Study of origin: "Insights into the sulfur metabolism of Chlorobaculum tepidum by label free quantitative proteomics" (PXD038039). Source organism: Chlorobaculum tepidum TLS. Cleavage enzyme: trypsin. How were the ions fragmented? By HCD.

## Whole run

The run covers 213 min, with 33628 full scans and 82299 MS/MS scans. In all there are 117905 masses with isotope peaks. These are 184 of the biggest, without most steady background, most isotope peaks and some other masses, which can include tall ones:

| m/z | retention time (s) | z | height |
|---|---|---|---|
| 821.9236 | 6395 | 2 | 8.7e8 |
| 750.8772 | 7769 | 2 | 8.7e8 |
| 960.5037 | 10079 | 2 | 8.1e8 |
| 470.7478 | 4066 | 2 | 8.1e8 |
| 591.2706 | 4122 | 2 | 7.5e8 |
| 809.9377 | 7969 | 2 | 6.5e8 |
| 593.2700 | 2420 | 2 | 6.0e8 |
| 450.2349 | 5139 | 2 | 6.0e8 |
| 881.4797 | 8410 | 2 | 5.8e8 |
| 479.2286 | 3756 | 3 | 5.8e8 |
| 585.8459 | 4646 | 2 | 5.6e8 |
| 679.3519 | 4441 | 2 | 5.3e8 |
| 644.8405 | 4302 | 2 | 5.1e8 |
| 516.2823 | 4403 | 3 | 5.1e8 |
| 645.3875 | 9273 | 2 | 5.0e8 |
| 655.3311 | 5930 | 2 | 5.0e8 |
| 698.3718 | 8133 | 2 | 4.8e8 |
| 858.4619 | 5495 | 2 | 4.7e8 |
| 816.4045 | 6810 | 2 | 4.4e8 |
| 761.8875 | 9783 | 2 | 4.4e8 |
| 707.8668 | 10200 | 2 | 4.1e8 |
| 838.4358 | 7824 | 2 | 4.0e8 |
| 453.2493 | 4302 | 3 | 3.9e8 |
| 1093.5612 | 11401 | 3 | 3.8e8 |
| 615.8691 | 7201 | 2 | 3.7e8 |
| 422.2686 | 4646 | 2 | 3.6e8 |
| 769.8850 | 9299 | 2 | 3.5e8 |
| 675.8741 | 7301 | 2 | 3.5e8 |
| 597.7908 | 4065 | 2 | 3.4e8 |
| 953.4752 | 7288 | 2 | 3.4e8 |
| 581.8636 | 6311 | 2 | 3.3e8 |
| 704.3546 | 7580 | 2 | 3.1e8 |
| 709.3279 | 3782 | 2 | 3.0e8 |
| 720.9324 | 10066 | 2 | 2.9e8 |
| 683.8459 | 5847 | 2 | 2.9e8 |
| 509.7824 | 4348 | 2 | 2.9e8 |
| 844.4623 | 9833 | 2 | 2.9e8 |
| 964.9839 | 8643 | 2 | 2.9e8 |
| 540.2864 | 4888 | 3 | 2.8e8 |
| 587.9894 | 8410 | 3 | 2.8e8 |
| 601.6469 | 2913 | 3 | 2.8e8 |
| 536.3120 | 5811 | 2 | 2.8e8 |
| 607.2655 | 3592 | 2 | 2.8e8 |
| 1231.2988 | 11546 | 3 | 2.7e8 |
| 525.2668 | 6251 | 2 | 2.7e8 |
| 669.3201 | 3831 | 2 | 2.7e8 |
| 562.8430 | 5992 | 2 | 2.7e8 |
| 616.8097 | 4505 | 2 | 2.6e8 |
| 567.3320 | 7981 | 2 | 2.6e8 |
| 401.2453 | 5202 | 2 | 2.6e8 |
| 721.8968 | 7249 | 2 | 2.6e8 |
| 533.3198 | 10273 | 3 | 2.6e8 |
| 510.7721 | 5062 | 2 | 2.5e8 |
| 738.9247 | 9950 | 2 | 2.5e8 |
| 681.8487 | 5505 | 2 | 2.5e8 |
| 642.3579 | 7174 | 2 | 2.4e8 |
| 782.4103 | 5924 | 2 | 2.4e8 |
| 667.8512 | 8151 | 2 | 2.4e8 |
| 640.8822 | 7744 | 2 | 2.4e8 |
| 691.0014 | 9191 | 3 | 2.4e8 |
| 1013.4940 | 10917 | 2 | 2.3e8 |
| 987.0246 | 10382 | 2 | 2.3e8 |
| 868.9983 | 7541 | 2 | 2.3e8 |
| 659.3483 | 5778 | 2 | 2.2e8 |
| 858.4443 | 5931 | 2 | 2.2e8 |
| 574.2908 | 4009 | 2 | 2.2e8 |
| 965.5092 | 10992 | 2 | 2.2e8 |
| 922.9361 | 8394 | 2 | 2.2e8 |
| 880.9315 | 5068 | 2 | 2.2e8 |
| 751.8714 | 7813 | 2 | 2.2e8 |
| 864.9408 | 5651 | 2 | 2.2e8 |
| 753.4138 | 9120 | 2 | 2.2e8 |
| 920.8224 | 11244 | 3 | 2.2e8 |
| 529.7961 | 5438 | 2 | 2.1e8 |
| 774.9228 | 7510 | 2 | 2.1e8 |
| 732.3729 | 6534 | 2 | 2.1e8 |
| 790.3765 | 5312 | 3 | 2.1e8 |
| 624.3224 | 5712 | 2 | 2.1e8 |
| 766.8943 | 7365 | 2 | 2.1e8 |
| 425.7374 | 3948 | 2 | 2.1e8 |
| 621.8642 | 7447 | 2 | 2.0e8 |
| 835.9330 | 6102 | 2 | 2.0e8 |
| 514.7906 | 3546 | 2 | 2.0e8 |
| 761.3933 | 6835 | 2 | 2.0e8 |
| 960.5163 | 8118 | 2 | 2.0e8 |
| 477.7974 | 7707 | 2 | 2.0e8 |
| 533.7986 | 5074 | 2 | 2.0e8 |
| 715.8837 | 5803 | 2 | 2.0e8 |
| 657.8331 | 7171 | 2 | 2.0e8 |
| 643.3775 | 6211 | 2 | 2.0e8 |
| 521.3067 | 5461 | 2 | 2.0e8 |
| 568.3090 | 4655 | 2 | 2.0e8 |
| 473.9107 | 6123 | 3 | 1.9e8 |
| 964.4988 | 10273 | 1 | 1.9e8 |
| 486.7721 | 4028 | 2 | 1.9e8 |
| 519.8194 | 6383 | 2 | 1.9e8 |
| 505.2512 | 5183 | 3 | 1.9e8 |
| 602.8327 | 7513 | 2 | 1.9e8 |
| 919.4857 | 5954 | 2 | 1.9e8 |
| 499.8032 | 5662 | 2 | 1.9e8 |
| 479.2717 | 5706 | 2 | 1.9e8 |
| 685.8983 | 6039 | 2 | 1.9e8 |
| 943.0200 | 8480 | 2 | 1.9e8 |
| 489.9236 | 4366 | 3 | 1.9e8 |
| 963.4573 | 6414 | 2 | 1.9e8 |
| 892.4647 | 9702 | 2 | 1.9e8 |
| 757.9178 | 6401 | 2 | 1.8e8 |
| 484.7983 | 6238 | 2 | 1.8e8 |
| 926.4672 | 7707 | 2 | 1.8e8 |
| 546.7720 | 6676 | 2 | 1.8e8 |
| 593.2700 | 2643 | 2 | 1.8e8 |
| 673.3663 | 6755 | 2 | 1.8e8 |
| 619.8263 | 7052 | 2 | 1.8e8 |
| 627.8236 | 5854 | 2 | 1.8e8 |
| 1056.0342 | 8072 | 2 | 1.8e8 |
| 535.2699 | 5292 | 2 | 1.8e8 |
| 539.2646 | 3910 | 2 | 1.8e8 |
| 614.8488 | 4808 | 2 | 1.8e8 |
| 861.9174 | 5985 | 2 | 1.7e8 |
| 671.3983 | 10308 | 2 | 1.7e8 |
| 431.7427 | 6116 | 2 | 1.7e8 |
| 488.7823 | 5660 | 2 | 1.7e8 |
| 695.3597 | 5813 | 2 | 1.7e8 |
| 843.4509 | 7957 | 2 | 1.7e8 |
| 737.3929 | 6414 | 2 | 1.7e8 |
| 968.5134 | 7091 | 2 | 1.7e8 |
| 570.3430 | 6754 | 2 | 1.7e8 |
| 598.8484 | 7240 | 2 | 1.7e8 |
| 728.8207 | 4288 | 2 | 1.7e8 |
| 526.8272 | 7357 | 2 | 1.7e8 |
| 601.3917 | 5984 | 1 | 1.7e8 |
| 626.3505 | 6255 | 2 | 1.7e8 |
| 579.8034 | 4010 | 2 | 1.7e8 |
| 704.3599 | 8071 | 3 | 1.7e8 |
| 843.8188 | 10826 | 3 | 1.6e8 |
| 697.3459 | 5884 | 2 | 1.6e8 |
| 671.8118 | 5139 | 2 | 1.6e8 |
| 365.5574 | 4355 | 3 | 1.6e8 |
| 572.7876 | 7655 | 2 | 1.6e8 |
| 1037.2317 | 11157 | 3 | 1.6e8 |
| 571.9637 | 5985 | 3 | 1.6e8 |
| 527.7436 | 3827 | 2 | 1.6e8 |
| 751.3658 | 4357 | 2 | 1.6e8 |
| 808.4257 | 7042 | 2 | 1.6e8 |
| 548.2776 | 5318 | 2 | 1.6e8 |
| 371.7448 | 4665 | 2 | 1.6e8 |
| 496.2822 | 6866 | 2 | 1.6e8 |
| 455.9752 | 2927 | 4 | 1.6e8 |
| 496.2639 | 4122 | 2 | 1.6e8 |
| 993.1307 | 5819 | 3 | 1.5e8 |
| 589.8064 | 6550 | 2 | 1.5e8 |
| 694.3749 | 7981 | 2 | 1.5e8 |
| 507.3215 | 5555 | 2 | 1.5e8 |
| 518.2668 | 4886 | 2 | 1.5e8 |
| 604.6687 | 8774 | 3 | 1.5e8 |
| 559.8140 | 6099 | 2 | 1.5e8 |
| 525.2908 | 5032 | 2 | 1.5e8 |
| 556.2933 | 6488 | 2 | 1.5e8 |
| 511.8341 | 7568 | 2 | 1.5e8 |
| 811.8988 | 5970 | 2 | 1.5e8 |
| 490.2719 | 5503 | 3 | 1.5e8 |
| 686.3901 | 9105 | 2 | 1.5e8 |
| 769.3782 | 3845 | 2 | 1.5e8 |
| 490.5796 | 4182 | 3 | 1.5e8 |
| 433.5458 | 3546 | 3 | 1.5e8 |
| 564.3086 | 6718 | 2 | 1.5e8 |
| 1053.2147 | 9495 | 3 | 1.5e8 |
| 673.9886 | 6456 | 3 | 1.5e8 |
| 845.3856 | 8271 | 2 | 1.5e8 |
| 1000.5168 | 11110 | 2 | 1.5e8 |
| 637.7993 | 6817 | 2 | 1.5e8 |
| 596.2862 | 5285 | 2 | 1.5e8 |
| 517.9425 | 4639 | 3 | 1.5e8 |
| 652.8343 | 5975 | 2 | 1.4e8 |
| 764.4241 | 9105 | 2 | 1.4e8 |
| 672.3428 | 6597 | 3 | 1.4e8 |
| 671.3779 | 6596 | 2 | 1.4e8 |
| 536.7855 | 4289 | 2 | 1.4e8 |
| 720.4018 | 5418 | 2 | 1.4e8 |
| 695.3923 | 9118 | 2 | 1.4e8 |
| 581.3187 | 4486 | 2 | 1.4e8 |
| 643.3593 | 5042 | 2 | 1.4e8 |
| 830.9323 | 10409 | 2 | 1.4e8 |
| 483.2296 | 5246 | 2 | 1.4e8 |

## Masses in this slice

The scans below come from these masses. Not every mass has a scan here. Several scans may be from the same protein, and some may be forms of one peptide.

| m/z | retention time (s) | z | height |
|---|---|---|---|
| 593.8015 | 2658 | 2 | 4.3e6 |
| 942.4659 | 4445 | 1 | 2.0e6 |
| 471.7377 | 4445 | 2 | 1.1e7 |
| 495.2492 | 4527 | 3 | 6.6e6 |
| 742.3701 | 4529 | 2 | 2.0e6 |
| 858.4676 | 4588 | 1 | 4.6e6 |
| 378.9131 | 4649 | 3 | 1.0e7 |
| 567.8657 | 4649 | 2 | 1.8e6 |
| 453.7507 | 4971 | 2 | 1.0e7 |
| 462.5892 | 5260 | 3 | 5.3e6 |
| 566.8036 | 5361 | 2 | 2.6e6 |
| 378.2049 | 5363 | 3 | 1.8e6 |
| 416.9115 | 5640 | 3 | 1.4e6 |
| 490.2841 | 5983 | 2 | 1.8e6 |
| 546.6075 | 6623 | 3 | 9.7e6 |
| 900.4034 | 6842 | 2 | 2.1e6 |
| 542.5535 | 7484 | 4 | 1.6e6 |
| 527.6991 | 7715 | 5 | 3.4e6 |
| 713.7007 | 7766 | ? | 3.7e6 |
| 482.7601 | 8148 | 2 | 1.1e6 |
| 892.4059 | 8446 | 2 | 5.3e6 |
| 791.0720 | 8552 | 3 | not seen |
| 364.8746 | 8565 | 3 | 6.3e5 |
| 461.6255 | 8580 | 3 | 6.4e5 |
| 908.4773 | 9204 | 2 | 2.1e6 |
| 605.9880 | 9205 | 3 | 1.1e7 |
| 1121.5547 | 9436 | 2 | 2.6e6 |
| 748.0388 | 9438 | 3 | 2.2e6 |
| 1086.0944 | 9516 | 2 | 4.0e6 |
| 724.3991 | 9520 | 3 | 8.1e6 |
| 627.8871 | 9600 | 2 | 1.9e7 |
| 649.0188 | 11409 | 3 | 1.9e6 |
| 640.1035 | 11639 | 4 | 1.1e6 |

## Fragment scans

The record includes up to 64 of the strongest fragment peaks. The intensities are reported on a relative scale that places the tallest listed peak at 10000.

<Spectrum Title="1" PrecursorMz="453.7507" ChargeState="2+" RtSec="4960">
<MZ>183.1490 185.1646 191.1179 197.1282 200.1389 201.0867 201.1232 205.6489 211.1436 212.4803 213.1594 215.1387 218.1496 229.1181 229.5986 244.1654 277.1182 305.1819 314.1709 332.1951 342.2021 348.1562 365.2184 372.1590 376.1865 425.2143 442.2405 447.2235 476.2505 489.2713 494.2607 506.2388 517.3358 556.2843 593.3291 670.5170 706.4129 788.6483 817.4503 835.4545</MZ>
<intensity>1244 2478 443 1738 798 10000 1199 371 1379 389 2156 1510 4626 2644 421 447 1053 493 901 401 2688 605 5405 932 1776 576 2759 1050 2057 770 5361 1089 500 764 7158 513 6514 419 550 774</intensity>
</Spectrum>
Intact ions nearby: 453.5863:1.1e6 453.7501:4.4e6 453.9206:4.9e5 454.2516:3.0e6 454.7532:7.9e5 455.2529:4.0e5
Interpreted peaks: y2 +AK = 218.1496, y3 +F = 365.2184, y4 +E = 494.2607, y5 +V = 593.3291, y6 +I = 706.4129, y7 +E = 835.4545, b2 +AE = 201.0867, b3 +I = 314.1709, y2-H2O = 200.1389, y2-NH3 = 201.1232, y4-H2O = 476.2505, y7-H2O = 817.4503, int(IV-CO) = 185.1646, int(IV) = 213.1594, int(VE) = 229.1181, int(EF) = 277.1182, int(EIV) = 342.2021, int(EFA) = 348.1562, int(VEF) = 376.1865, int(VEFA) = 447.2235, int(IVEF) = 489.2713
Hits: {"AEIVEFAK": "99%"}

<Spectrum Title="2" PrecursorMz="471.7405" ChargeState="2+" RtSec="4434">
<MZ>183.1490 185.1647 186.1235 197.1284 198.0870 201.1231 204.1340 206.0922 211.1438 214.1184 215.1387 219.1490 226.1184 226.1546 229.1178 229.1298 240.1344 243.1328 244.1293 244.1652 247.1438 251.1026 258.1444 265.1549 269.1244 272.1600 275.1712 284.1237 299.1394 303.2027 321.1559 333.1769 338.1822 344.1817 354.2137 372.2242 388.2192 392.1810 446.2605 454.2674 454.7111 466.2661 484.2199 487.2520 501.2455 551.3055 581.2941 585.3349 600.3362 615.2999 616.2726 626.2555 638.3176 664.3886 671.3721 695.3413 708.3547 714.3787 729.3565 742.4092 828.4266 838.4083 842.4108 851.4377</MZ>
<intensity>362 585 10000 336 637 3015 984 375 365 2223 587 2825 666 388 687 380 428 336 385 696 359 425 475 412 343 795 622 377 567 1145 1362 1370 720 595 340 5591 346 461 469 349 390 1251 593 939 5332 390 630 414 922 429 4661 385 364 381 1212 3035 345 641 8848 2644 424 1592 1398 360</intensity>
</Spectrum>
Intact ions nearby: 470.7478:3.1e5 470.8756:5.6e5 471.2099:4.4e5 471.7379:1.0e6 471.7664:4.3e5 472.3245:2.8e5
Interpreted peaks: y2 +YR = 338.1822, y3 +Y = 501.2455, y4 +D = 616.2726, y5 +I = 729.3565, y6 +V = 828.4266, b2 +NV = 214.1184, y2-NH3 = 321.1559, y3-NH3 = 484.2199, a2 = 186.1235, int(ID) = 229.1178, int(IDY) = 392.1810
Hits: {"NVIDYYR": "90%"}
Apparently also in the isolation window: SLAAIDPAGK, 2+, precursor 471.77. Ions: b2 = 201.1231, y2 = 204.1340, b3 = 272.1600, y3 = 275.1712, y4 = 372.2242, y5 = 487.2520, y6 = 600.3362, y7 = 671.3721, y8 = 742.4092

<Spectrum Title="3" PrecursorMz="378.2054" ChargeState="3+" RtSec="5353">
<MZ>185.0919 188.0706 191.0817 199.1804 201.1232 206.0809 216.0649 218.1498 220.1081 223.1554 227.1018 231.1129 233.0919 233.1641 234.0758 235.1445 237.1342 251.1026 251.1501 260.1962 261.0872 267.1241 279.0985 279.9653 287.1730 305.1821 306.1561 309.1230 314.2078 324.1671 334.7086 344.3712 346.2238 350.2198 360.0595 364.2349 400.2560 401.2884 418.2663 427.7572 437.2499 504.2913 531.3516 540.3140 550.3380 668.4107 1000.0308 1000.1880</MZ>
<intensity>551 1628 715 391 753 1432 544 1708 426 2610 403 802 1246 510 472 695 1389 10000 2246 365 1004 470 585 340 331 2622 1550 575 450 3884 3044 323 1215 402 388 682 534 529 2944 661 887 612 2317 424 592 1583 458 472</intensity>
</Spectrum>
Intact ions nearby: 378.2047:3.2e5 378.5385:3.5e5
Interpreted peaks: y2 +AK = 218.1498, y3 +S = 305.1821, y4 +L = 418.2663, y5 +I = 531.3516, y6 +H = 668.4107, y6++ = 334.7086, y8++ +SV = 427.7572, b2 +DY = 279.0985, y2-NH3 = 201.1232, y3-H2O = 287.1730, y4-H2O = 400.2560, b2-H2O = 261.0872, a2 = 251.1026, int(HI-CO) = 223.1554, int(VH) = 237.1342, int(HI) = 251.1501, int(SVH-H2O) = 306.1561, int(ILS) = 314.2078, int(SVH) = 324.1671, int(VHI) = 350.2198, int(HIL) = 364.2349, int(SVHI) = 437.2499
Hits: {"DYSVHILSAK": "99%"}

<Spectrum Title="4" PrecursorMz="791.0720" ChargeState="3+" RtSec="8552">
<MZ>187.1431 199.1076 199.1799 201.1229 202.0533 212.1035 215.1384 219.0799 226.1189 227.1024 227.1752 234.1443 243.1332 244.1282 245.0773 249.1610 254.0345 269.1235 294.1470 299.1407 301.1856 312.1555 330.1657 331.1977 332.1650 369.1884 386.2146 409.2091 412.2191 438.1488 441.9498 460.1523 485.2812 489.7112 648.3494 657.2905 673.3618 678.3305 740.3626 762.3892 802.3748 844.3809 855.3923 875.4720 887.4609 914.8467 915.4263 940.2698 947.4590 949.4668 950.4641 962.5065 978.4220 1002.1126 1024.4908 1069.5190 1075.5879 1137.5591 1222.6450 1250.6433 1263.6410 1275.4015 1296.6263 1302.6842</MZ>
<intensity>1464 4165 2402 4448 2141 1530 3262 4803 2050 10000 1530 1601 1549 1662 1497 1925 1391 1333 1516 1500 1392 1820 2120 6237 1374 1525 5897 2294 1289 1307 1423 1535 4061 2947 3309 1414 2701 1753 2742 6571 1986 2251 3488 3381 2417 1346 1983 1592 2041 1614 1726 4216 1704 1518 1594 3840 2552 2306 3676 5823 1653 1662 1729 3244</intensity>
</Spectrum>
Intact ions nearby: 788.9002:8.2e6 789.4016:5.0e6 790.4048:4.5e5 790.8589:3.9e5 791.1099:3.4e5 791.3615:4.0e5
Interpreted peaks: y3 +PNR = 386.2146, y4 +V = 485.2812, y5 +Y = 648.3494, y6 +N = 762.3892, y7 +L = 875.4720, y8 +S = 962.5065, y9 +I = 1075.5879, b2 +KD = 244.1282, b6 = 740.3626, b7 +D = 855.3923, b9 +IT = 1069.5190, y3-NH3 = 369.1884, b2-H2O = 226.1189, b2-NH3 = 227.1024, b4-NH3++ = 199.1076, b8-H2O = 950.4641, int(DIT-H2O) = 312.1555, int(DIT) = 330.1657
Hits: {"KDIGYYDITPEISLNYVPNR with an M+1 precursor": "99%"}

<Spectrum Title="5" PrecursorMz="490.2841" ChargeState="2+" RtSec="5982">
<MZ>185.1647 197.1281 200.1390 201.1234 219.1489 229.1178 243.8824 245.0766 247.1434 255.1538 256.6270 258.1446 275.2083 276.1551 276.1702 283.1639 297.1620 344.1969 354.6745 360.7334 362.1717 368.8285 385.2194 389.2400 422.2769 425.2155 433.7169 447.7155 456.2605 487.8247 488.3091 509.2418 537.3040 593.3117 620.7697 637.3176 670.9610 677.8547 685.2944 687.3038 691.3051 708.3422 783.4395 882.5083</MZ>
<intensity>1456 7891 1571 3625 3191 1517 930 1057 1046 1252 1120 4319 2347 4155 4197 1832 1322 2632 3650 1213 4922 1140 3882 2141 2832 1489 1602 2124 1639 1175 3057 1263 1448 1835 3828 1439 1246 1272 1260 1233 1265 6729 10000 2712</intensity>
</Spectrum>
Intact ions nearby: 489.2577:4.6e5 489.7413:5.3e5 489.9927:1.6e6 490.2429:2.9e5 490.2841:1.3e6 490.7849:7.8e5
Interpreted peaks: y2 +KK = 275.2083, y3 +F = 422.2769, y4 +D = 537.3040, y6 +FV = 783.4395, y7 +V = 882.5083, b2 +PV = 197.1281, b3 +F = 344.1969, int(FVD) = 362.1717, int(FVDF) = 509.2418
Hits: {"PVFVDFKK": "99%"}

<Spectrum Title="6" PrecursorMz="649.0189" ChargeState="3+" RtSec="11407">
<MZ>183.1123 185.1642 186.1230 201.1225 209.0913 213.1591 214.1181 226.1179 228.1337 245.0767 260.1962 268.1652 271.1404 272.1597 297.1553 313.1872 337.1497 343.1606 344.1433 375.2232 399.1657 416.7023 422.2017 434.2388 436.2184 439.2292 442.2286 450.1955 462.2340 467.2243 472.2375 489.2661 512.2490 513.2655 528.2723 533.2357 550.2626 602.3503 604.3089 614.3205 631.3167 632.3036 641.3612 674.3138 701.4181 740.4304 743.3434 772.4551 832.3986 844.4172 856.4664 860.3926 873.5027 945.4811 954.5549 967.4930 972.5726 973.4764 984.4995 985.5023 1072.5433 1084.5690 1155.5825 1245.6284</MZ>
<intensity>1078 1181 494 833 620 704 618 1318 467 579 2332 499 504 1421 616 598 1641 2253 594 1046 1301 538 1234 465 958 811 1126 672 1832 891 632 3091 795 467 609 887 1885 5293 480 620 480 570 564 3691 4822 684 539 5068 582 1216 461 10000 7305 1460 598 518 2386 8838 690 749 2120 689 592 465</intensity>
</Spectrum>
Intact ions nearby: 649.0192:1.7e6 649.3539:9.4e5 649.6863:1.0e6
Interpreted peaks: y2 +LK = 260.1962, y3 +D = 375.2232, y4 +N = 489.2661, y5 +I = 602.3503, y6 +V = 701.4181, y7 +A = 772.4551, y8 +T = 873.5027, y9 +V = 972.5726, b2 +KG = 186.1230, b4 +EF = 462.2340, b6 +PD = 674.3138, b7 +W = 860.3926, b8 +L = 973.4764, b9 +V = 1072.5433, y4-NH3 = 472.2375, y9-H2O = 954.5549, b3-H2O = 297.1553, b5-H2O++ = 271.1404, b10-H2O = 1155.5825, a4 = 434.2388, a7 = 832.3986, a8 = 945.4811, int(VT-H2O) = 183.1123, int(LV-CO) = 185.1642, int(VT) = 201.1225, int(LV) = 213.1591, int(IN) = 228.1337, int(VTA) = 272.1597, int(IND) = 343.1606, int(PDW) = 399.1657, int(VIND) = 442.2286, int(PDWL) = 512.2490
Hits: {"KGEFPDWLVTAVINDLK": "99%"}

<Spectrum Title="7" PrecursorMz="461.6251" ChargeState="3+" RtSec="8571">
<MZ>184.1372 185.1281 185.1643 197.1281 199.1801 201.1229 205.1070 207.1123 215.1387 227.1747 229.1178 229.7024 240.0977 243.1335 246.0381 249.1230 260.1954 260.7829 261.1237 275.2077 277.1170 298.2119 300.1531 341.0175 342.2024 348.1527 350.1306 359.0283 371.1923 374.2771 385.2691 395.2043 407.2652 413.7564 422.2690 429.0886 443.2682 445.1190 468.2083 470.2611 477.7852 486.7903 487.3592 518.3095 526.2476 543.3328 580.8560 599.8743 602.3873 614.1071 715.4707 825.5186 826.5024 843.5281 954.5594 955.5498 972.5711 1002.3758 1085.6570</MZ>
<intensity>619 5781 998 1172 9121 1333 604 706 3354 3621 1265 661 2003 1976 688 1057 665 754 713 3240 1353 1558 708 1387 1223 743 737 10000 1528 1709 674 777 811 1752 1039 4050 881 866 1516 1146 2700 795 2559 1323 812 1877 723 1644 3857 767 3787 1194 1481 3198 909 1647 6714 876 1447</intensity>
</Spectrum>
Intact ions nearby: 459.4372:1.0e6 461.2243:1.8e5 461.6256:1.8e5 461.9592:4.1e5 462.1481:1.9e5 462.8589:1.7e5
Interpreted peaks: y2 +KK = 275.2077, y3 +V = 374.2771, y4 +L = 487.3592, y5 +D = 602.3873, y6 +L = 715.4707, y7 +Q = 843.5281, y7++ = 422.2690, y8 +E = 972.5711, y8++ = 486.7903, y9 +L = 1085.6570, y9++ = 543.3328, y10++ +L = 599.8743, b2 +AL = 185.1281, b3 +L = 298.2119, y7-H2O = 825.5186, y7-NH3 = 826.5024, y7-NH3++ = 413.7564, y8-H2O = 954.5594, y8-NH3 = 955.5498, y8-H2O++ = 477.7852, int(LL-CO) = 199.1801, int(LD-CO) = 201.1229, int(LE-CO) = 215.1387, int(LL) = 227.1747, int(LD) = 229.1178, int(LE) = 243.1335, int(LDL) = 342.2024, int(LEQ) = 371.1923, int(QLDL) = 470.2611
Hits: {"ALLLEQLDLVKK": "99%"}

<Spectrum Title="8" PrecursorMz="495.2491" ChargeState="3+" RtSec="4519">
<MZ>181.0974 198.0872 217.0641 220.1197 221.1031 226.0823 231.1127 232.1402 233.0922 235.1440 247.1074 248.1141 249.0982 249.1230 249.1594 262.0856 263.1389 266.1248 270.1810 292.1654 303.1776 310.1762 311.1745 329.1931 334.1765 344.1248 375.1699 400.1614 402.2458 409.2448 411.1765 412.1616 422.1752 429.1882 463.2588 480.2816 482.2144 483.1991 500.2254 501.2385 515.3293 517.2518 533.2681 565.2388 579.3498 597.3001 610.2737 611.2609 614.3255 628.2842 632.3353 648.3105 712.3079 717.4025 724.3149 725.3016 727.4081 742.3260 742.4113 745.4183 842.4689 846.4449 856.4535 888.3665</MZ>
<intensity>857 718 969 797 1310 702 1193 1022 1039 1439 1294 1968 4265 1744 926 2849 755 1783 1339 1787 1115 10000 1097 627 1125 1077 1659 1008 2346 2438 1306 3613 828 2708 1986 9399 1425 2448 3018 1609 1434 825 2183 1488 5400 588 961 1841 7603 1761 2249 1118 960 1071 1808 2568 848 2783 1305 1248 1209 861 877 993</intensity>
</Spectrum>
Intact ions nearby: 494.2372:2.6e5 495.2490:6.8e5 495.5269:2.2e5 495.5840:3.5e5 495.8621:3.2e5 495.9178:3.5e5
Interpreted peaks: y2 +YK = 310.1762, y3 +V = 409.2448, y4 +A = 480.2816, y5 +V = 579.3498, y6 +Y = 742.4113, y7 +N = 856.4535, b2 +QH = 266.1248, b3 +Y = 429.1882, b4 +A = 500.2254, b5 +Q = 628.2842, b6 +N = 742.3260, y2-H2O = 292.1654, y4-NH3 = 463.2588, b2-H2O = 248.1141, b2-NH3 = 249.0982, b3-H2O = 411.1765, b3-NH3 = 412.1616, b4-H2O = 482.2144, b4-NH3 = 483.1991, b5-H2O = 610.2737, b5-NH3 = 611.2609, b6-H2O = 724.3149, b6-NH3 = 725.3016, b7-NH3 = 888.3665, int(YV-CO) = 235.1440, int(YV) = 263.1389, int(VAV) = 270.1810, int(YVA) = 334.1765
Hits: {"QHYAQNYVAVYK": "99%"}

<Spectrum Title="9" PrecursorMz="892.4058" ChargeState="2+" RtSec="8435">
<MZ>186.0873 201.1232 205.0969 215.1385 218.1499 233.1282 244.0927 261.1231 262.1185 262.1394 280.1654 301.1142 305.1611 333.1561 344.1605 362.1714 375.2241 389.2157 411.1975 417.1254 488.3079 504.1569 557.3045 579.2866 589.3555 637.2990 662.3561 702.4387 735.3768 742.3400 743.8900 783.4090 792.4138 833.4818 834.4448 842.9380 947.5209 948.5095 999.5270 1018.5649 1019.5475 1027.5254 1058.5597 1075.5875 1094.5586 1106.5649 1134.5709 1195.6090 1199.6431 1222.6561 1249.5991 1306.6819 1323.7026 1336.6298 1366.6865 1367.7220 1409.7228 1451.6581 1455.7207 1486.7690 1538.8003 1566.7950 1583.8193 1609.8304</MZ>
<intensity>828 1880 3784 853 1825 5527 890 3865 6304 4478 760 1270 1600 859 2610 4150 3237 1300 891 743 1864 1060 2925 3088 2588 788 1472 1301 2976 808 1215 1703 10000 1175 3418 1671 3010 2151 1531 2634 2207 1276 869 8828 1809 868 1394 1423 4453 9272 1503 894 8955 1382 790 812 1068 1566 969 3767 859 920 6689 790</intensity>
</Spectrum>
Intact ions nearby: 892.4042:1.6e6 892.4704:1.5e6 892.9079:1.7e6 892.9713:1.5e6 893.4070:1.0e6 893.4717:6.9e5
Interpreted peaks: y2 +DK = 262.1394, y3 +I = 375.2241, y4 +L = 488.3079, y5 +T = 589.3555, y6 +L = 702.4387, y7 +M = 833.4818, y8 +D = 948.5095, y9 +A = 1019.5475, y10 +D = 1134.5709, y11 +D = 1249.5991, y12 +S = 1336.6298, y13 +D = 1451.6581, b2 +FG = 205.0969, b3 +G = 262.1185, b4 +A = 333.1561, a4 = 305.1611, int(GGA) = 186.0873, int(GAD) = 244.0927, int(GGAD) = 301.1142, int(DDAD) = 417.1254
Hits: {"FGGADSDDADMLTLIDK": "99%"}

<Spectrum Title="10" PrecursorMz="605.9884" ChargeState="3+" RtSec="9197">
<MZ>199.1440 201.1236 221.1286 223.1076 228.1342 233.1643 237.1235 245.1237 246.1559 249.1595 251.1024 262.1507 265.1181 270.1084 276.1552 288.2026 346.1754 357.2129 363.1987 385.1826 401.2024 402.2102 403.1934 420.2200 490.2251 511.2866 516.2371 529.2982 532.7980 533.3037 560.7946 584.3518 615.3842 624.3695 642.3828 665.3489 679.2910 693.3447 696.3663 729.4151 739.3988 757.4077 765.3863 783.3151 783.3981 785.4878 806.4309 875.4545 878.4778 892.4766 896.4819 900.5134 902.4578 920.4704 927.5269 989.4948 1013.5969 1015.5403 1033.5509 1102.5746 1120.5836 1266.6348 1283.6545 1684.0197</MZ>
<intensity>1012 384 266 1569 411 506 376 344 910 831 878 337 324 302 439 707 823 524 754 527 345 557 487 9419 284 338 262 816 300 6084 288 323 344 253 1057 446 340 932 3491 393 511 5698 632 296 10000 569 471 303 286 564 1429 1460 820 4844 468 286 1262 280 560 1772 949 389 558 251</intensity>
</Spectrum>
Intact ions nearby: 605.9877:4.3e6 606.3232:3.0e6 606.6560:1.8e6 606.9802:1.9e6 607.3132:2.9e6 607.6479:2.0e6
Interpreted peaks: y2 +SR = 262.1507, y3 +T = 363.1987, y4 +G = 420.2200, y5 +L = 533.3037, y6 +Y = 696.3663, y7 +S = 783.3981, y8 +L = 896.4819, b3 +KID = 357.2129, b5 +TA = 529.2982, b6 +L = 642.3828, b7 +D = 757.4077, b8 +Y = 920.4704, b9 +L = 1033.5509, b10 +S = 1120.5836, b10++ = 560.7946, b11 +Y = 1283.6545, y2-NH3 = 245.1237, y3-NH3 = 346.1754, y4-H2O = 402.2102, y4-NH3 = 403.1934, y7-H2O = 765.3863, y8-H2O = 878.4778, b5-H2O = 511.2866, b6-H2O = 624.3695, b7-H2O = 739.3988, b8-H2O = 902.4578, b9-H2O = 1015.5403, b10-H2O = 1102.5746, b11-NH3 = 1266.6348, a7 = 729.4151, a8 = 892.4766, int(LS) = 201.1236, int(SY-CO) = 223.1076, int(SY) = 251.1024, int(IDTA) = 401.2024
Hits: {"KIDTALDYLSYLGTSR": "99%"}

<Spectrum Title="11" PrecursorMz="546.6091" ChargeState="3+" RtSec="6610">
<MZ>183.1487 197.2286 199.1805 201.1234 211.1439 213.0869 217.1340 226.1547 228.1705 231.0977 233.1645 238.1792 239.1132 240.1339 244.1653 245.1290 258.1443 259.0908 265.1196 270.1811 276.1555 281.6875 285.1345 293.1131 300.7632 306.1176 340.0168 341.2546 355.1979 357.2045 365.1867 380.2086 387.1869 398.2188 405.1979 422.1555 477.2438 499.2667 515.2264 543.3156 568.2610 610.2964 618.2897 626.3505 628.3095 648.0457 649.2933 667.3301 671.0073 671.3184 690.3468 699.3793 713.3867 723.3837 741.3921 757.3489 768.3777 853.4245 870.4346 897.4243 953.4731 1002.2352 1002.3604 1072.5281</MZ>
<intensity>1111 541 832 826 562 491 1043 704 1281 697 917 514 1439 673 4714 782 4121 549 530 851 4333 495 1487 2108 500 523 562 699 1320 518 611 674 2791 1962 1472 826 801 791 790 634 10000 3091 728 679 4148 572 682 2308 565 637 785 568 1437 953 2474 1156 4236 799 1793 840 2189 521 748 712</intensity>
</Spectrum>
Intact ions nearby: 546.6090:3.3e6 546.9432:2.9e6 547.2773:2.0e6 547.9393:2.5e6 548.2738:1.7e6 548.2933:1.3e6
Interpreted peaks: y2 +EK = 276.1555, y3 +E = 405.1979, y4 +Y = 568.2610, y5 +V = 667.3301, y6 +T = 768.3777, y7 +E = 897.4243, b3 +LFH = 398.2188, b4 +T = 499.2667, b5 +E = 628.3095, b6 +L = 741.3921, b7 +E = 870.4346, y2-H2O = 258.1443, y3-H2O = 387.1869, b3-H2O = 380.2086, b5-H2O = 610.2964, b6-H2O = 723.3837, b8-H2O = 953.4731, b8-H2O++ = 477.2438, a2 = 233.1645, int(TV) = 201.1234, int(TE-H2O) = 213.0869, int(TE) = 231.0977, int(HT) = 239.1132, int(EE) = 259.0908, int(YE-CO) = 265.1196, int(FH) = 285.1345, int(YE) = 293.1131, int(YEE) = 422.1555, int(FHTE) = 515.2264
Hits: {"LFHTELETVYEEK": "99%"}

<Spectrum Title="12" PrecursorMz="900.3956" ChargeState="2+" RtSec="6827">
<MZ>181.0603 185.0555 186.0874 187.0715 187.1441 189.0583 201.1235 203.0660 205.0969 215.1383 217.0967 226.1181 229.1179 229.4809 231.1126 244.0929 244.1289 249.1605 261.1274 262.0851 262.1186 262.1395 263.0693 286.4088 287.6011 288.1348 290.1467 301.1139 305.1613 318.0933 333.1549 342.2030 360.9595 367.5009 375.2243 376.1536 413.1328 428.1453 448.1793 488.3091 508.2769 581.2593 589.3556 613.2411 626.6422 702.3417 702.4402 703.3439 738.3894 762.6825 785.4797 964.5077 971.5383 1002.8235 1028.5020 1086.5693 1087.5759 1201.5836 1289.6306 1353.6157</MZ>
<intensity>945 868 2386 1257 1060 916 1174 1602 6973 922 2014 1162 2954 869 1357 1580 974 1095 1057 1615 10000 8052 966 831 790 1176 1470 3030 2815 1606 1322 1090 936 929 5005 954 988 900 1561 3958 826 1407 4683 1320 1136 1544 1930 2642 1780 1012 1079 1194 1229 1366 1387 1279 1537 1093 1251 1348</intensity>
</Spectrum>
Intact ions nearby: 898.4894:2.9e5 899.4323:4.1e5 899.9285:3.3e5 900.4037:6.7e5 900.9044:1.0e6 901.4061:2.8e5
Against scan 9, this peptide measures about 15.98 Da heavier. Recurring here: that scan's b2, b3, b4, y2, y3, y4, y5 and y6. Shifted by that mass: scan 9's y8 to 964.5077.
Interpreted peaks: y2 +DK = 262.1395, y3 +I = 375.2243, y4 +L = 488.3091, y5 +T = 589.3556, y6 +L = 702.4402, y8 +DM[Oxidation] = 964.5077, b2 +FG = 205.0969, b3 +G = 262.1186, b4 +A = 333.1549, b5 +D = 448.1793, y2-H2O = 244.1289, y7-CH4SO = 785.4797, y9-CH4SO = 971.5383, y10-CH4SO = 1086.5693, a4 = 305.1613, int(DS-H2O) = 185.0555, int(GGA) = 186.0874, int(AD) = 187.0715, int(LT-CO) = 187.1441, int(ID-CO) = 201.1235, int(DS) = 203.0660, int(LT) = 215.1383, int(ID) = 229.1179, int(GAD) = 244.0929, int(M[Oxidation]L) = 261.1274, int(DM[Oxidation]) = 263.0693, int(GGAD) = 301.1139, int(DSD) = 318.0933, int(LID) = 342.2030, int(DM[Oxidation]L) = 376.1536, y10-CH4SO iso1 = 1087.5759
Hits: {"FGGADSDDADM[Oxidation]LTLIDK": "90%"}

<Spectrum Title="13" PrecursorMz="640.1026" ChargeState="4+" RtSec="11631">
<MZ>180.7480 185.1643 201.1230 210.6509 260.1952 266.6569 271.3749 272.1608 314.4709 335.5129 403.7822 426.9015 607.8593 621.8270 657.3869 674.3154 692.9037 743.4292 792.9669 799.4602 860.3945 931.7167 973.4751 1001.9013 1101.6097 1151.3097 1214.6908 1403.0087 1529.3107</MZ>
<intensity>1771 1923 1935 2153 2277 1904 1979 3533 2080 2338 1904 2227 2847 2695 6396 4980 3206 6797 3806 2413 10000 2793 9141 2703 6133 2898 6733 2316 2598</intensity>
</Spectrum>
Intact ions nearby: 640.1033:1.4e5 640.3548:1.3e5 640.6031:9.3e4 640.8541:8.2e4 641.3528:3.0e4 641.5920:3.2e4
Against scan 6, this peptide measures about 612.35 Da heavier. Shared peaks include scan 6's b6, b7, b8 and y2. Shifted by that mass: scan 6's y4 to 1101.6097 (y9 here), y5 to 1214.6908 (y10 here).
Interpreted peaks: y2 +LK = 260.1952, y9 = 1101.6097, y10 +I = 1214.6908, y10++ = 607.8593, y11++ +V = 657.3869, y12++ +A = 692.9037, y13++ +T = 743.4292, y14++ +V = 792.9669, b6 = 674.3154, b7 +W = 860.3945, b8 +L = 973.4751, int(VT) = 201.1230, int(VTA) = 272.1608
Hits: {"KGEFPDWLVTAVINDLKLEELK": "90%"}

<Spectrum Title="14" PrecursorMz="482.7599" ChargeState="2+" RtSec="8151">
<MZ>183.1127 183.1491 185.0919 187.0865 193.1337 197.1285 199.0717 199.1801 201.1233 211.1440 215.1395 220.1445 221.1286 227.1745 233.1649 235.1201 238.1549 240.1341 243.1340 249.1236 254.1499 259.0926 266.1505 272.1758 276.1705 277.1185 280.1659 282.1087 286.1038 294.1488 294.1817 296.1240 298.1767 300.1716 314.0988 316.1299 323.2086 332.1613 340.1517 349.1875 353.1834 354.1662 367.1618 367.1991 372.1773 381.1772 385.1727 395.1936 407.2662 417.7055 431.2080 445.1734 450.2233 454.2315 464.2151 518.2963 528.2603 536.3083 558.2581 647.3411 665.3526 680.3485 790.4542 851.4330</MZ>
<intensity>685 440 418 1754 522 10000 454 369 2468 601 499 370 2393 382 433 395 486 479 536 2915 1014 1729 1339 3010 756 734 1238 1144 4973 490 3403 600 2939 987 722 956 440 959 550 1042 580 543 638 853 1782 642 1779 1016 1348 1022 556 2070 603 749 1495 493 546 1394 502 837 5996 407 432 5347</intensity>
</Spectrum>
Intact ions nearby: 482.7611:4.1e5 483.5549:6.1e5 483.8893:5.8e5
Interpreted peaks: y2 +FK = 294.1817, y3 +L = 407.2662, y4 +E = 536.3083, y5 +E = 665.3526, y6 +W = 851.4330, b2 +LW = 300.1716, b4 +EE = 558.2581, y2-H2O = 276.1705, y4-H2O = 518.2963, y5-H2O = 647.3411, y6-NH3++ = 417.7055, a2 = 272.1758, int(EEL-H2O) = 354.1662, int(EEL) = 372.1773, int(WEE) = 445.1734
Hits: {"LWEELFK": "99%"}

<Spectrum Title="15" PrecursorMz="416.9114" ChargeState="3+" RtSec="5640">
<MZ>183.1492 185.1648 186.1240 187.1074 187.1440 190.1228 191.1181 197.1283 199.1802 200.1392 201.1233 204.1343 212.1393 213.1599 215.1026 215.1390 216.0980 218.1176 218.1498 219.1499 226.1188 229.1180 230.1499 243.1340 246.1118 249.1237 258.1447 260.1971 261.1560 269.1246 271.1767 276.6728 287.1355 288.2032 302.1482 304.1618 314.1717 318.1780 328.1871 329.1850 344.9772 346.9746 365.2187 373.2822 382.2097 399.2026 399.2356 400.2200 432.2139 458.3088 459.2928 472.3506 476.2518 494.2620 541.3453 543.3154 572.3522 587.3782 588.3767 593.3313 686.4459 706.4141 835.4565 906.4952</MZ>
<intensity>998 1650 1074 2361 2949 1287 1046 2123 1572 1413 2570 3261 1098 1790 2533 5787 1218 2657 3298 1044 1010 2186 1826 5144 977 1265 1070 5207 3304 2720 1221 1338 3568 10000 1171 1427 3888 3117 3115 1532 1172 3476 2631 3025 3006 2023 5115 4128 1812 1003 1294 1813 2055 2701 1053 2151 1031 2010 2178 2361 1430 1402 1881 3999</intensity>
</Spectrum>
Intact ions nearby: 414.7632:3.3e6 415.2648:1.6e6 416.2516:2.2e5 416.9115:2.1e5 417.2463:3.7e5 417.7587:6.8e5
Compared with scan 1, the neutral mass is about 342.23 Da heavier. Shared peaks include that scan's y2, y3, y4, y5, y6 and y7. Shifted by that mass: scan 1's b2 to 543.3154 (b5 here).
Interpreted peaks: y2 +AK = 218.1498, y3 +F = 365.2187, y4 +E = 494.2620, y5 +V = 593.3313, y6 +I = 706.4141, y7 +E = 835.4565, y8 +A = 906.4952, b2 +IT = 215.1390, b5 +KAE = 543.3154, y2-H2O = 200.1392, y2-NH3 = 201.1233, y4-H2O = 476.2518, b2-H2O = 197.1283, a2 = 187.1440, int(AEI) = 314.1717, int(KAE) = 329.1850
Hits: {"ITKAEIVEFAK": "99%"}

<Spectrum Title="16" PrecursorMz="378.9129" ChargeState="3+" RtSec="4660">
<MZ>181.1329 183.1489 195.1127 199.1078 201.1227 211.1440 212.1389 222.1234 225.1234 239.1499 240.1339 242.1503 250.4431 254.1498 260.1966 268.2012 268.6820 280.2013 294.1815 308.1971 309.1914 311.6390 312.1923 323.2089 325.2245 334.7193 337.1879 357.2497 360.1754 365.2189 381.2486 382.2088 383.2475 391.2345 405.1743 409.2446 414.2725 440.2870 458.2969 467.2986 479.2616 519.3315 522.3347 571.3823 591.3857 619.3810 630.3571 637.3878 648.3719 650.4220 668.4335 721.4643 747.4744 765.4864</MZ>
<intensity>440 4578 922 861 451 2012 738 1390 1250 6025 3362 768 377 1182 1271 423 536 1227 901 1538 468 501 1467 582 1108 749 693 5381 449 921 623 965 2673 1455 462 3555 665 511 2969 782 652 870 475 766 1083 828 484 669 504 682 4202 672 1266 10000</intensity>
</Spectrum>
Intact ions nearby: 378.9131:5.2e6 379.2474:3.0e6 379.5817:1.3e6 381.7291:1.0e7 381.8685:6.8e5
Interpreted peaks: y2 +IK = 260.1966, y3 +P = 357.2497, y4 +T = 458.2969, y5 +I = 571.3823, y6 +P = 668.4335, y6++ = 334.7193, y7 +P = 765.4864, y7++ = 383.2475, b2 +IQ = 242.1503, b4 +KP = 467.2986, y4-H2O = 440.2870, y6-H2O = 650.4220, y7-H2O = 747.4744, b2-NH3 = 225.1234, int(PI-CO) = 183.1489, int(PP) = 195.1127, int(TP) = 199.1078, int(PI) = 211.1440, int(PIT-H2O) = 294.1815, int(PPI) = 308.1971, int(PIT) = 312.1923, int(KPP) = 323.2089, int(PPIT) = 409.2446, int(PPITPI) = 619.3810
Hits: {"IQKPPITPIK": "99%"}

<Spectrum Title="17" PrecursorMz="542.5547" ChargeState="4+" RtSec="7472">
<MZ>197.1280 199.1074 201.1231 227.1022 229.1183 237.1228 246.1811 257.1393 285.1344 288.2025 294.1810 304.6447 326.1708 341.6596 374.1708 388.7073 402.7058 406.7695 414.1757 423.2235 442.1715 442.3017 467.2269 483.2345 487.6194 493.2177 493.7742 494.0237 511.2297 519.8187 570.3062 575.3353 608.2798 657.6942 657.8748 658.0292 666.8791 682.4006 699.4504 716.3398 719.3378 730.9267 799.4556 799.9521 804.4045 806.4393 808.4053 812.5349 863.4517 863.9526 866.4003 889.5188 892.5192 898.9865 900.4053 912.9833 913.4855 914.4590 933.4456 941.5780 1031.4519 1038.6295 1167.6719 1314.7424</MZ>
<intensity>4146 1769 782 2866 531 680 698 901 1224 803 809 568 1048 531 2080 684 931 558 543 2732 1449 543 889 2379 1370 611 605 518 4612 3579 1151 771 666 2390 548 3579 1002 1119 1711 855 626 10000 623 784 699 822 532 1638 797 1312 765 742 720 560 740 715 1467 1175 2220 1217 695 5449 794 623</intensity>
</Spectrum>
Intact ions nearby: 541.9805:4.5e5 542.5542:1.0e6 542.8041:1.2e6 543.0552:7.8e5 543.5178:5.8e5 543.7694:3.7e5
Interpreted peaks: y2 +VK = 246.1811, y4 +PV = 442.3017, y6 +TR = 699.4504, y7 +I = 812.5349, y7++ = 406.7695, y8 +E = 941.5780, y9 +P = 1038.6295, y9++ = 519.8187, y10 +E = 1167.6719, y12++ +PV = 682.4006, y13++ +P = 730.9267, y13+++ = 487.6194, y14++ +H = 799.4556, y17+++ +PEF = 657.6942, b2 +PV = 197.1280, b3 +P = 294.1810, b4 +E = 423.2235, b7 +FHP = 804.4045, b7++ = 402.7058, b15++ = 863.4517, y10-H2O++ = 575.3353, int(PE-CO) = 199.1074, int(VE-CO) = 201.1231, int(PE) = 227.1022, int(VE) = 229.1183, int(FH-CO) = 257.1393, int(FH) = 285.1344, int(VPE) = 326.1708, int(PEF) = 374.1708, int(EFH) = 414.1757, int(PEFH) = 511.2297, int(PEFHP) = 608.2798, y17+++ iso1 = 658.0292, y14++ iso1 = 799.9521, b15++ iso1 = 863.9526
Hits: {"PVPEFHPPVEPEITRPVVK": "99%"}

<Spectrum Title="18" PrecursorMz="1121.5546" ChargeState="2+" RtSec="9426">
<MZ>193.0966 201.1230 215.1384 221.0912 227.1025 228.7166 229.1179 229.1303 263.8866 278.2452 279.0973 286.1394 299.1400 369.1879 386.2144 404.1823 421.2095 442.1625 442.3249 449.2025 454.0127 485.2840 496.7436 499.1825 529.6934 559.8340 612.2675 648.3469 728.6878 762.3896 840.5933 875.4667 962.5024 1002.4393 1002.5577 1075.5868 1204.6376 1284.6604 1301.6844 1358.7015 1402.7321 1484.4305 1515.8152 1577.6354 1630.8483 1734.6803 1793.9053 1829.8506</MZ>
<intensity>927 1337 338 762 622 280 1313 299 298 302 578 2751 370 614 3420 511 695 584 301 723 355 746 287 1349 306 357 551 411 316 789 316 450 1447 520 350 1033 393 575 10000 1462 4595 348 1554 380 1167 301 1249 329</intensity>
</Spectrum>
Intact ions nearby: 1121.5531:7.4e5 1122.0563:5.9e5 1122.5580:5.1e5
Interpreted peaks: y3 +PNR = 386.2144, y4 +V = 485.2840, y5 +Y = 648.3469, y6 +N = 762.3896, y7 +L = 875.4667, y8 +S = 962.5024, y9 +I = 1075.5868, y10 +E = 1204.6376, y11 +P = 1301.6844, y12 +T = 1402.7321, y13 +I = 1515.8152, y14 +D = 1630.8483, y15 +Y = 1793.9053, b2 +DI = 229.1179, b3 +G = 286.1394, b4 +Y = 449.2025, b5 +Y = 612.2675, y3-NH3 = 369.1879, y11-NH3 = 1284.6604, a2 = 201.1230, a4 = 421.2095, int(GY-CO) = 193.0966, int(IT) = 215.1384, int(GY) = 221.0912, int(PE) = 227.1025, int(YD) = 279.0973, int(YYD) = 442.1625, int(GYYD) = 499.1825
Hits: {"DIGYYDITPEISLNYVPNR": "99%"}

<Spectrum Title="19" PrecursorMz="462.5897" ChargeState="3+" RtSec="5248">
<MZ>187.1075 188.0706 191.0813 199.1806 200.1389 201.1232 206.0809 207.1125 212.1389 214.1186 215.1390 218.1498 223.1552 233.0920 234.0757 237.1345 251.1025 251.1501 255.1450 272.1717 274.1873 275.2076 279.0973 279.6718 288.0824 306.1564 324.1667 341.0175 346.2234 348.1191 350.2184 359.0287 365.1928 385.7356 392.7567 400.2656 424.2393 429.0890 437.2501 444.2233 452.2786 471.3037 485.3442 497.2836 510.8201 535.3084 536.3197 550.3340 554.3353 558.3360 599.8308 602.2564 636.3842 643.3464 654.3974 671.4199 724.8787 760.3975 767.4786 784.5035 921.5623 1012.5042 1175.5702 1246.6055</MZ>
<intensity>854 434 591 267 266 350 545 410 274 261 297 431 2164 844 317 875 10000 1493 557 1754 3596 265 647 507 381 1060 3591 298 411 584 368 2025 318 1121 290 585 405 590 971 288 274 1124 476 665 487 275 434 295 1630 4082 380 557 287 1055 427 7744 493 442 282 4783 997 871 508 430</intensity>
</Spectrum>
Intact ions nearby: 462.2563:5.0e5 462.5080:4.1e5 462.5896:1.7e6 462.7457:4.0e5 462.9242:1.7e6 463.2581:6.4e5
Compared with scan 3, the neutral mass is about 253.15 Da heavier. Recurring here: scan 3's b2. Shifted by that mass: that scan's y2 to 471.3037 (y4 here), y3 to 558.3360 (y5 here), y4 to 671.4199 (y6 here), y5 to 784.5035 (y7 here), y6 to 921.5623 (y8 here).
Interpreted peaks: y2 +PR = 272.1717, y3 +K = 400.2656, y4 +A = 471.3037, y5 +S = 558.3360, y5++ = 279.6718, y6 +L = 671.4199, y7 +I = 784.5035, y7++ = 392.7567, y8 +H = 921.5623, y9++ +V = 510.8201, y10++ +S = 554.3353, b2 +DY = 279.0973, b5 +SVH = 602.2564, y2-NH3 = 255.1450, y6-NH3 = 654.3974, y7-NH3 = 767.4786, y8-H2O++ = 452.2786, b3-H2O = 348.1191, a2 = 251.1025, int(SV) = 187.1075, int(AK) = 200.1389, int(LS) = 201.1232, int(HI-CO) = 223.1552, int(VH) = 237.1345, int(HI) = 251.1501, int(SVH-H2O) = 306.1564, int(SVH) = 324.1667, int(VHI) = 350.2184, int(SVHI) = 437.2501
Hits: {"DYSVHILSAKPR": "99%"}

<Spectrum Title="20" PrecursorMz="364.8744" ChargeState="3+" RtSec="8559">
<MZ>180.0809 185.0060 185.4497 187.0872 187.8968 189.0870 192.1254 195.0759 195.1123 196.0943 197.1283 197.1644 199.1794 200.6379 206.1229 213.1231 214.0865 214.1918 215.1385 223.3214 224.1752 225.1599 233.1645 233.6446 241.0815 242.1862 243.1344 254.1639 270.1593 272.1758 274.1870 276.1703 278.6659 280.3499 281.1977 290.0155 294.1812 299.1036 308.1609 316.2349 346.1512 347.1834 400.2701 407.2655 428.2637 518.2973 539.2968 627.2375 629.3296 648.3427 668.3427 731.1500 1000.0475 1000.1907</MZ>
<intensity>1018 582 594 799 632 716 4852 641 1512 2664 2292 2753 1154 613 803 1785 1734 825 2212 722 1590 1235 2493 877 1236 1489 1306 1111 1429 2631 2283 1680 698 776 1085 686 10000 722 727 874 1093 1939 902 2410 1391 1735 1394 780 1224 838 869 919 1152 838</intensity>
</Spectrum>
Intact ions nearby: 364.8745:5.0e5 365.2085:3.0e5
Relative to scan 14, the neutral mass is about 128.10 Da heavier. Recurring here: scan 14's y2 and y3. Moved by the same mass: that scan's b2 to 428.2637 (b3 here).
Interpreted peaks: y2 +FK = 294.1812, y3 +L = 407.2655, b2 +KL = 242.1862, b3 +W = 428.2637, y2-H2O = 276.1703, y4-H2O = 518.2973, b2-H2O = 224.1752, b2-NH3 = 225.1599, b3-NH3++ = 206.1229, b4-H2O = 539.2968, b5-H2O = 668.3427, a2 = 214.1918, a3 = 400.2701
Hits: {"KLWEELFK": "90%"}

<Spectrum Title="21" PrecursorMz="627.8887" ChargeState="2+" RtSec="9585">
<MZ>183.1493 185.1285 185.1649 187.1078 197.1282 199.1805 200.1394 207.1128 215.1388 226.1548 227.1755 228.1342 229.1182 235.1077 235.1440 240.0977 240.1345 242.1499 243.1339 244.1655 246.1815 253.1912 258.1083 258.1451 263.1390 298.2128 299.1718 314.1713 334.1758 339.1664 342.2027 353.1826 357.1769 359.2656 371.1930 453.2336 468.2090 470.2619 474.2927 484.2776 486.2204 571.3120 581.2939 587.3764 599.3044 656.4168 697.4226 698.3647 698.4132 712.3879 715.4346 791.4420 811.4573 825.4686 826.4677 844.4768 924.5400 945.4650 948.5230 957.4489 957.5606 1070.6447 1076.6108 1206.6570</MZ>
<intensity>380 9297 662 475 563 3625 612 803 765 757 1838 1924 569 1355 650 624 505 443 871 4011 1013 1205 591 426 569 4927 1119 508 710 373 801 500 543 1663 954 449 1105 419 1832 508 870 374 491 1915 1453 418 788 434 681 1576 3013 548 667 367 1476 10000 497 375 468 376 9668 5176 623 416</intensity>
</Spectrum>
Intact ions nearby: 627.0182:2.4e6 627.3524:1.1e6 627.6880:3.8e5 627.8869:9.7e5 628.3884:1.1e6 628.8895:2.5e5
Against scan 7, this peptide measures about 128.09 Da lighter. Shared peaks include scan 7's b2 and b3. Shifted by that mass: scan 7's y3 to 246.1815 (y2 here), y4 to 359.2656 (y3 here), y5 to 474.2927 (y4 here), y6 to 587.3764 (y5 here), y7 to 715.4346 (y6 here).
Interpreted peaks: y2 +VK = 246.1815, y3 +L = 359.2656, y4 +D = 474.2927, y5 +L = 587.3764, y6 +Q = 715.4346, y7 +E = 844.4768, y8 +L = 957.5606, y9 +L = 1070.6447, b2 +AL = 185.1285, b3 +L = 298.2128, y6-H2O = 697.4226, y6-NH3 = 698.4132, y7-H2O = 826.4677, int(LL-CO) = 199.1805, int(LE-CO) = 215.1388, int(LL) = 227.1755, int(LD) = 229.1182, int(EQ-H2O) = 240.0977, int(QL) = 242.1499, int(LE) = 243.1339, int(EQ) = 258.1083, int(LDL) = 342.2027, int(LEQ-H2O) = 353.1826, int(QLD) = 357.1769, int(LEQ) = 371.1930, int(QLDL) = 470.2619, int(LLEQ) = 484.2776, int(EQLD) = 486.2204
Hits: {"ALLLEQLDLVK": "99%"}

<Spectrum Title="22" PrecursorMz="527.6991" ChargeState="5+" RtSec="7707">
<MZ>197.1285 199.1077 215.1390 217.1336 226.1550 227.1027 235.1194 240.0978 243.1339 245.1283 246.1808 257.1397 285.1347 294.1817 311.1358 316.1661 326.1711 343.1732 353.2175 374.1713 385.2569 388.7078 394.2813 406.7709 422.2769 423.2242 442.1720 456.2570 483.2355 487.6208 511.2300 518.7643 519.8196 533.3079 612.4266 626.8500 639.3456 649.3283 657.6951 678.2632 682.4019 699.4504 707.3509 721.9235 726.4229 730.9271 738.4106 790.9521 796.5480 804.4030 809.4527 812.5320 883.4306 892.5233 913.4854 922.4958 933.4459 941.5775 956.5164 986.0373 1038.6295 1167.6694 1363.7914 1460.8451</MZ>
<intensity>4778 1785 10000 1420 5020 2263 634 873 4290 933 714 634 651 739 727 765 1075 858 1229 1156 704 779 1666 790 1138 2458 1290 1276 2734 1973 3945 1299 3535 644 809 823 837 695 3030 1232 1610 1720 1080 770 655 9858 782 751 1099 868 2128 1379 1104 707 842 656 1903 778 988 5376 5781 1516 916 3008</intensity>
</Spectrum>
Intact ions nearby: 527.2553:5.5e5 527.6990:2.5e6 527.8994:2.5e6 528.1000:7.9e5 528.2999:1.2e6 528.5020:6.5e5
Against scan 17, this peptide measures about 467.27 Da heavier. The peaks in common include scan 17's y8, y9, y9++, y10, y12++, y13++, y13+++ and y17+++.
Interpreted peaks: y2 +VK = 246.1808, y6 = 699.4504, y7 +I = 812.5320, y7++ = 406.7709, y8 +E = 941.5775, y9 +P = 1038.6295, y9++ = 519.8196, y10 +E = 1167.6694, y12 +PV = 1363.7914, y12++ = 682.4019, y13 +P = 1460.8451, y13++ = 730.9271, y13+++ = 487.6208, y14+++ +H = 533.3079, y17++ +PEF = 986.0373, y17+++ = 657.6951, b2 +LE = 243.1339, y13-H2O++ = 721.9235, a2 = 215.1390, int(PV) = 197.1285, int(EP-CO) = 199.1077, int(PK) = 226.1550, int(EP) = 227.1027, int(HP) = 235.1194, int(FH-CO) = 257.1397, int(FH) = 285.1347, int(PVP) = 294.1817, int(VPE) = 326.1711, int(PEF) = 374.1713, int(PKPV) = 422.2769, int(PVPE) = 423.2242, int(PEFH) = 511.2300, int(PVPEFH) = 707.3509
Hits: {"LEPKPVPEFHPPVEPEITRPVVK": "99%"}

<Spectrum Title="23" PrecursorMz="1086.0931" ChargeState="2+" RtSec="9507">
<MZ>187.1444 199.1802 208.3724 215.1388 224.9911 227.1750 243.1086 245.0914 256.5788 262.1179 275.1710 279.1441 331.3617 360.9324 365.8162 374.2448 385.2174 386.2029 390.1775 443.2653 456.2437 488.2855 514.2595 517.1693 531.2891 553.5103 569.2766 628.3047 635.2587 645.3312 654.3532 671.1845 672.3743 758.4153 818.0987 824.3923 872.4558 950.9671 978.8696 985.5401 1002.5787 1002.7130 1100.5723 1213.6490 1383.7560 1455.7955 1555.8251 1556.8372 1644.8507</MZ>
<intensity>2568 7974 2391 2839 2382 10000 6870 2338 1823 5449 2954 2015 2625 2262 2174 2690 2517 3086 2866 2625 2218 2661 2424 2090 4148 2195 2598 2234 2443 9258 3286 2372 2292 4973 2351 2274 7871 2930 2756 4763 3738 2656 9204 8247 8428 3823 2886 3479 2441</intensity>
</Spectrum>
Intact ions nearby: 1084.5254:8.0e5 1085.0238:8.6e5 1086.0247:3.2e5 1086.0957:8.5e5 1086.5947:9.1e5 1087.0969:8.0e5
Interpreted peaks: y2 +QK = 275.1710, y4 +QQ = 531.2891, y5 +N = 645.3312, y6 +L = 758.4153, y7 +N = 872.4558, y8 +L = 985.5401, y9 +D = 1100.5723, y10 +I = 1213.6490, y12 +GL = 1383.7560, b2 +IL = 227.1750, b3 +F = 374.2448, b4 +N = 488.2855, y3-H2O = 385.2174, y3-NH3 = 386.2029, y4-NH3 = 514.2595, y5-NH3 = 628.3047, a2 = 199.1802, int(NQ) = 243.1086, int(FN) = 262.1179, int(FNQ) = 390.1775, int(IDLN) = 456.2437
Hits: {"ILFNQTAGLIDLNLNQQQK": "99%"}

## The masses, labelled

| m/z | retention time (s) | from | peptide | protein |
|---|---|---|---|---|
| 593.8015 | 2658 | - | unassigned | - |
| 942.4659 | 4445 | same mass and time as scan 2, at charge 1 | NVIDYYR | Peptidase, M16 family (Q8KC77) |
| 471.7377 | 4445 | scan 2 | NVIDYYR | Peptidase, M16 family (Q8KC77) |
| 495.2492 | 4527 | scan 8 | QHYAQNYVAVYK | Peptidase, M16 family (Q8KC77) |
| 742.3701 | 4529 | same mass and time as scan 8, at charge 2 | QHYAQNYVAVYK | Peptidase, M16 family (Q8KC77) |
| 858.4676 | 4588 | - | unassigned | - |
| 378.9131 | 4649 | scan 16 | IQKPPITPIK | Peptidase, M16 family (Q8KC77) |
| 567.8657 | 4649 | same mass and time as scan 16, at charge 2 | IQKPPITPIK | Peptidase, M16 family (Q8KC77) |
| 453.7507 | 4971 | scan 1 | AEIVEFAK | Peptidase, M16 family (Q8KC77) |
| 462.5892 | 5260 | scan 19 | DYSVHILSAKPR | Peptidase, M16 family (Q8KC77) |
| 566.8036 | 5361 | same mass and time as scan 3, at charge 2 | DYSVHILSAK | Peptidase, M16 family (Q8KC77) |
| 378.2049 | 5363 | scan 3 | DYSVHILSAK | Peptidase, M16 family (Q8KC77) |
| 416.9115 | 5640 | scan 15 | ITKAEIVEFAK | Peptidase, M16 family (Q8KC77) |
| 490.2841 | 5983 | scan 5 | PVFVDFKK | Peptidase, M16 family (Q8KC77) |
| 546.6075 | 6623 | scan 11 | LFHTELETVYEEK | Peptidase, M16 family (Q8KC77) |
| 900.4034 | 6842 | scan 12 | FGGADSDDADM[Oxidation]LTLIDK | Peptidase, M16 family (Q8KC77) |
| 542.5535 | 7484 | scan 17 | PVPEFHPPVEPEITRPVVK | Peptidase, M16 family (Q8KC77) |
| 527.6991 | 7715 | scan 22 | LEPKPVPEFHPPVEPEITRPVVK | Peptidase, M16 family (Q8KC77) |
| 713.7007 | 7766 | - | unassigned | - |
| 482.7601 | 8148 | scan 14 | LWEELFK | Peptidase, M16 family (Q8KC77) |
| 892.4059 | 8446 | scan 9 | FGGADSDDADMLTLIDK | Peptidase, M16 family (Q8KC77) |
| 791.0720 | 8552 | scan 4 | KDIGYYDITPEISLNYVPNR with an M+1 precursor | Peptidase, M16 family (Q8KC77) |
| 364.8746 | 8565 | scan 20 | KLWEELFK | Peptidase, M16 family (Q8KC77) |
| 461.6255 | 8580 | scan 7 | ALLLEQLDLVKK | Peptidase, M16 family (Q8KC77) |
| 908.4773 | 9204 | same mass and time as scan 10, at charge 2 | KIDTALDYLSYLGTSR | Peptidase, M16 family (Q8KC77) |
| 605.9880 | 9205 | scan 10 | KIDTALDYLSYLGTSR | Peptidase, M16 family (Q8KC77) |
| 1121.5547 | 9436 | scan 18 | DIGYYDITPEISLNYVPNR | Peptidase, M16 family (Q8KC77) |
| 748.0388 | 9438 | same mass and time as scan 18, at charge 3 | DIGYYDITPEISLNYVPNR | Peptidase, M16 family (Q8KC77) |
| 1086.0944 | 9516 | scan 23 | ILFNQTAGLIDLNLNQQQK | Peptidase, M16 family (Q8KC77) |
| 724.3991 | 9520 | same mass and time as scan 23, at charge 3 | ILFNQTAGLIDLNLNQQQK | Peptidase, M16 family (Q8KC77) |
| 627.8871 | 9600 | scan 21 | ALLLEQLDLVK | Peptidase, M16 family (Q8KC77) |
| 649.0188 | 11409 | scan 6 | KGEFPDWLVTAVINDLK | Peptidase, M16 family (Q8KC77) |
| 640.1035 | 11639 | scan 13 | KGEFPDWLVTAVINDLKLEELK | Peptidase, M16 family (Q8KC77) |

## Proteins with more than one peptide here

- Scans 1, 2, 3, 4, 5, 6, 7, 8, 9, 10, 11, 12, 13, 14, 15, 16, 17, 18, 19, 20, 21, 22 and 23: 22 peptides of Peptidase, M16 family (CT1548, Q8KC77). These scans cover residues 185-197, 207-214, 241-247, 279-301, 317-352, 365-376, 386-418, 453-475, 486-495, 518-544 and 564-579 of its 955 residues.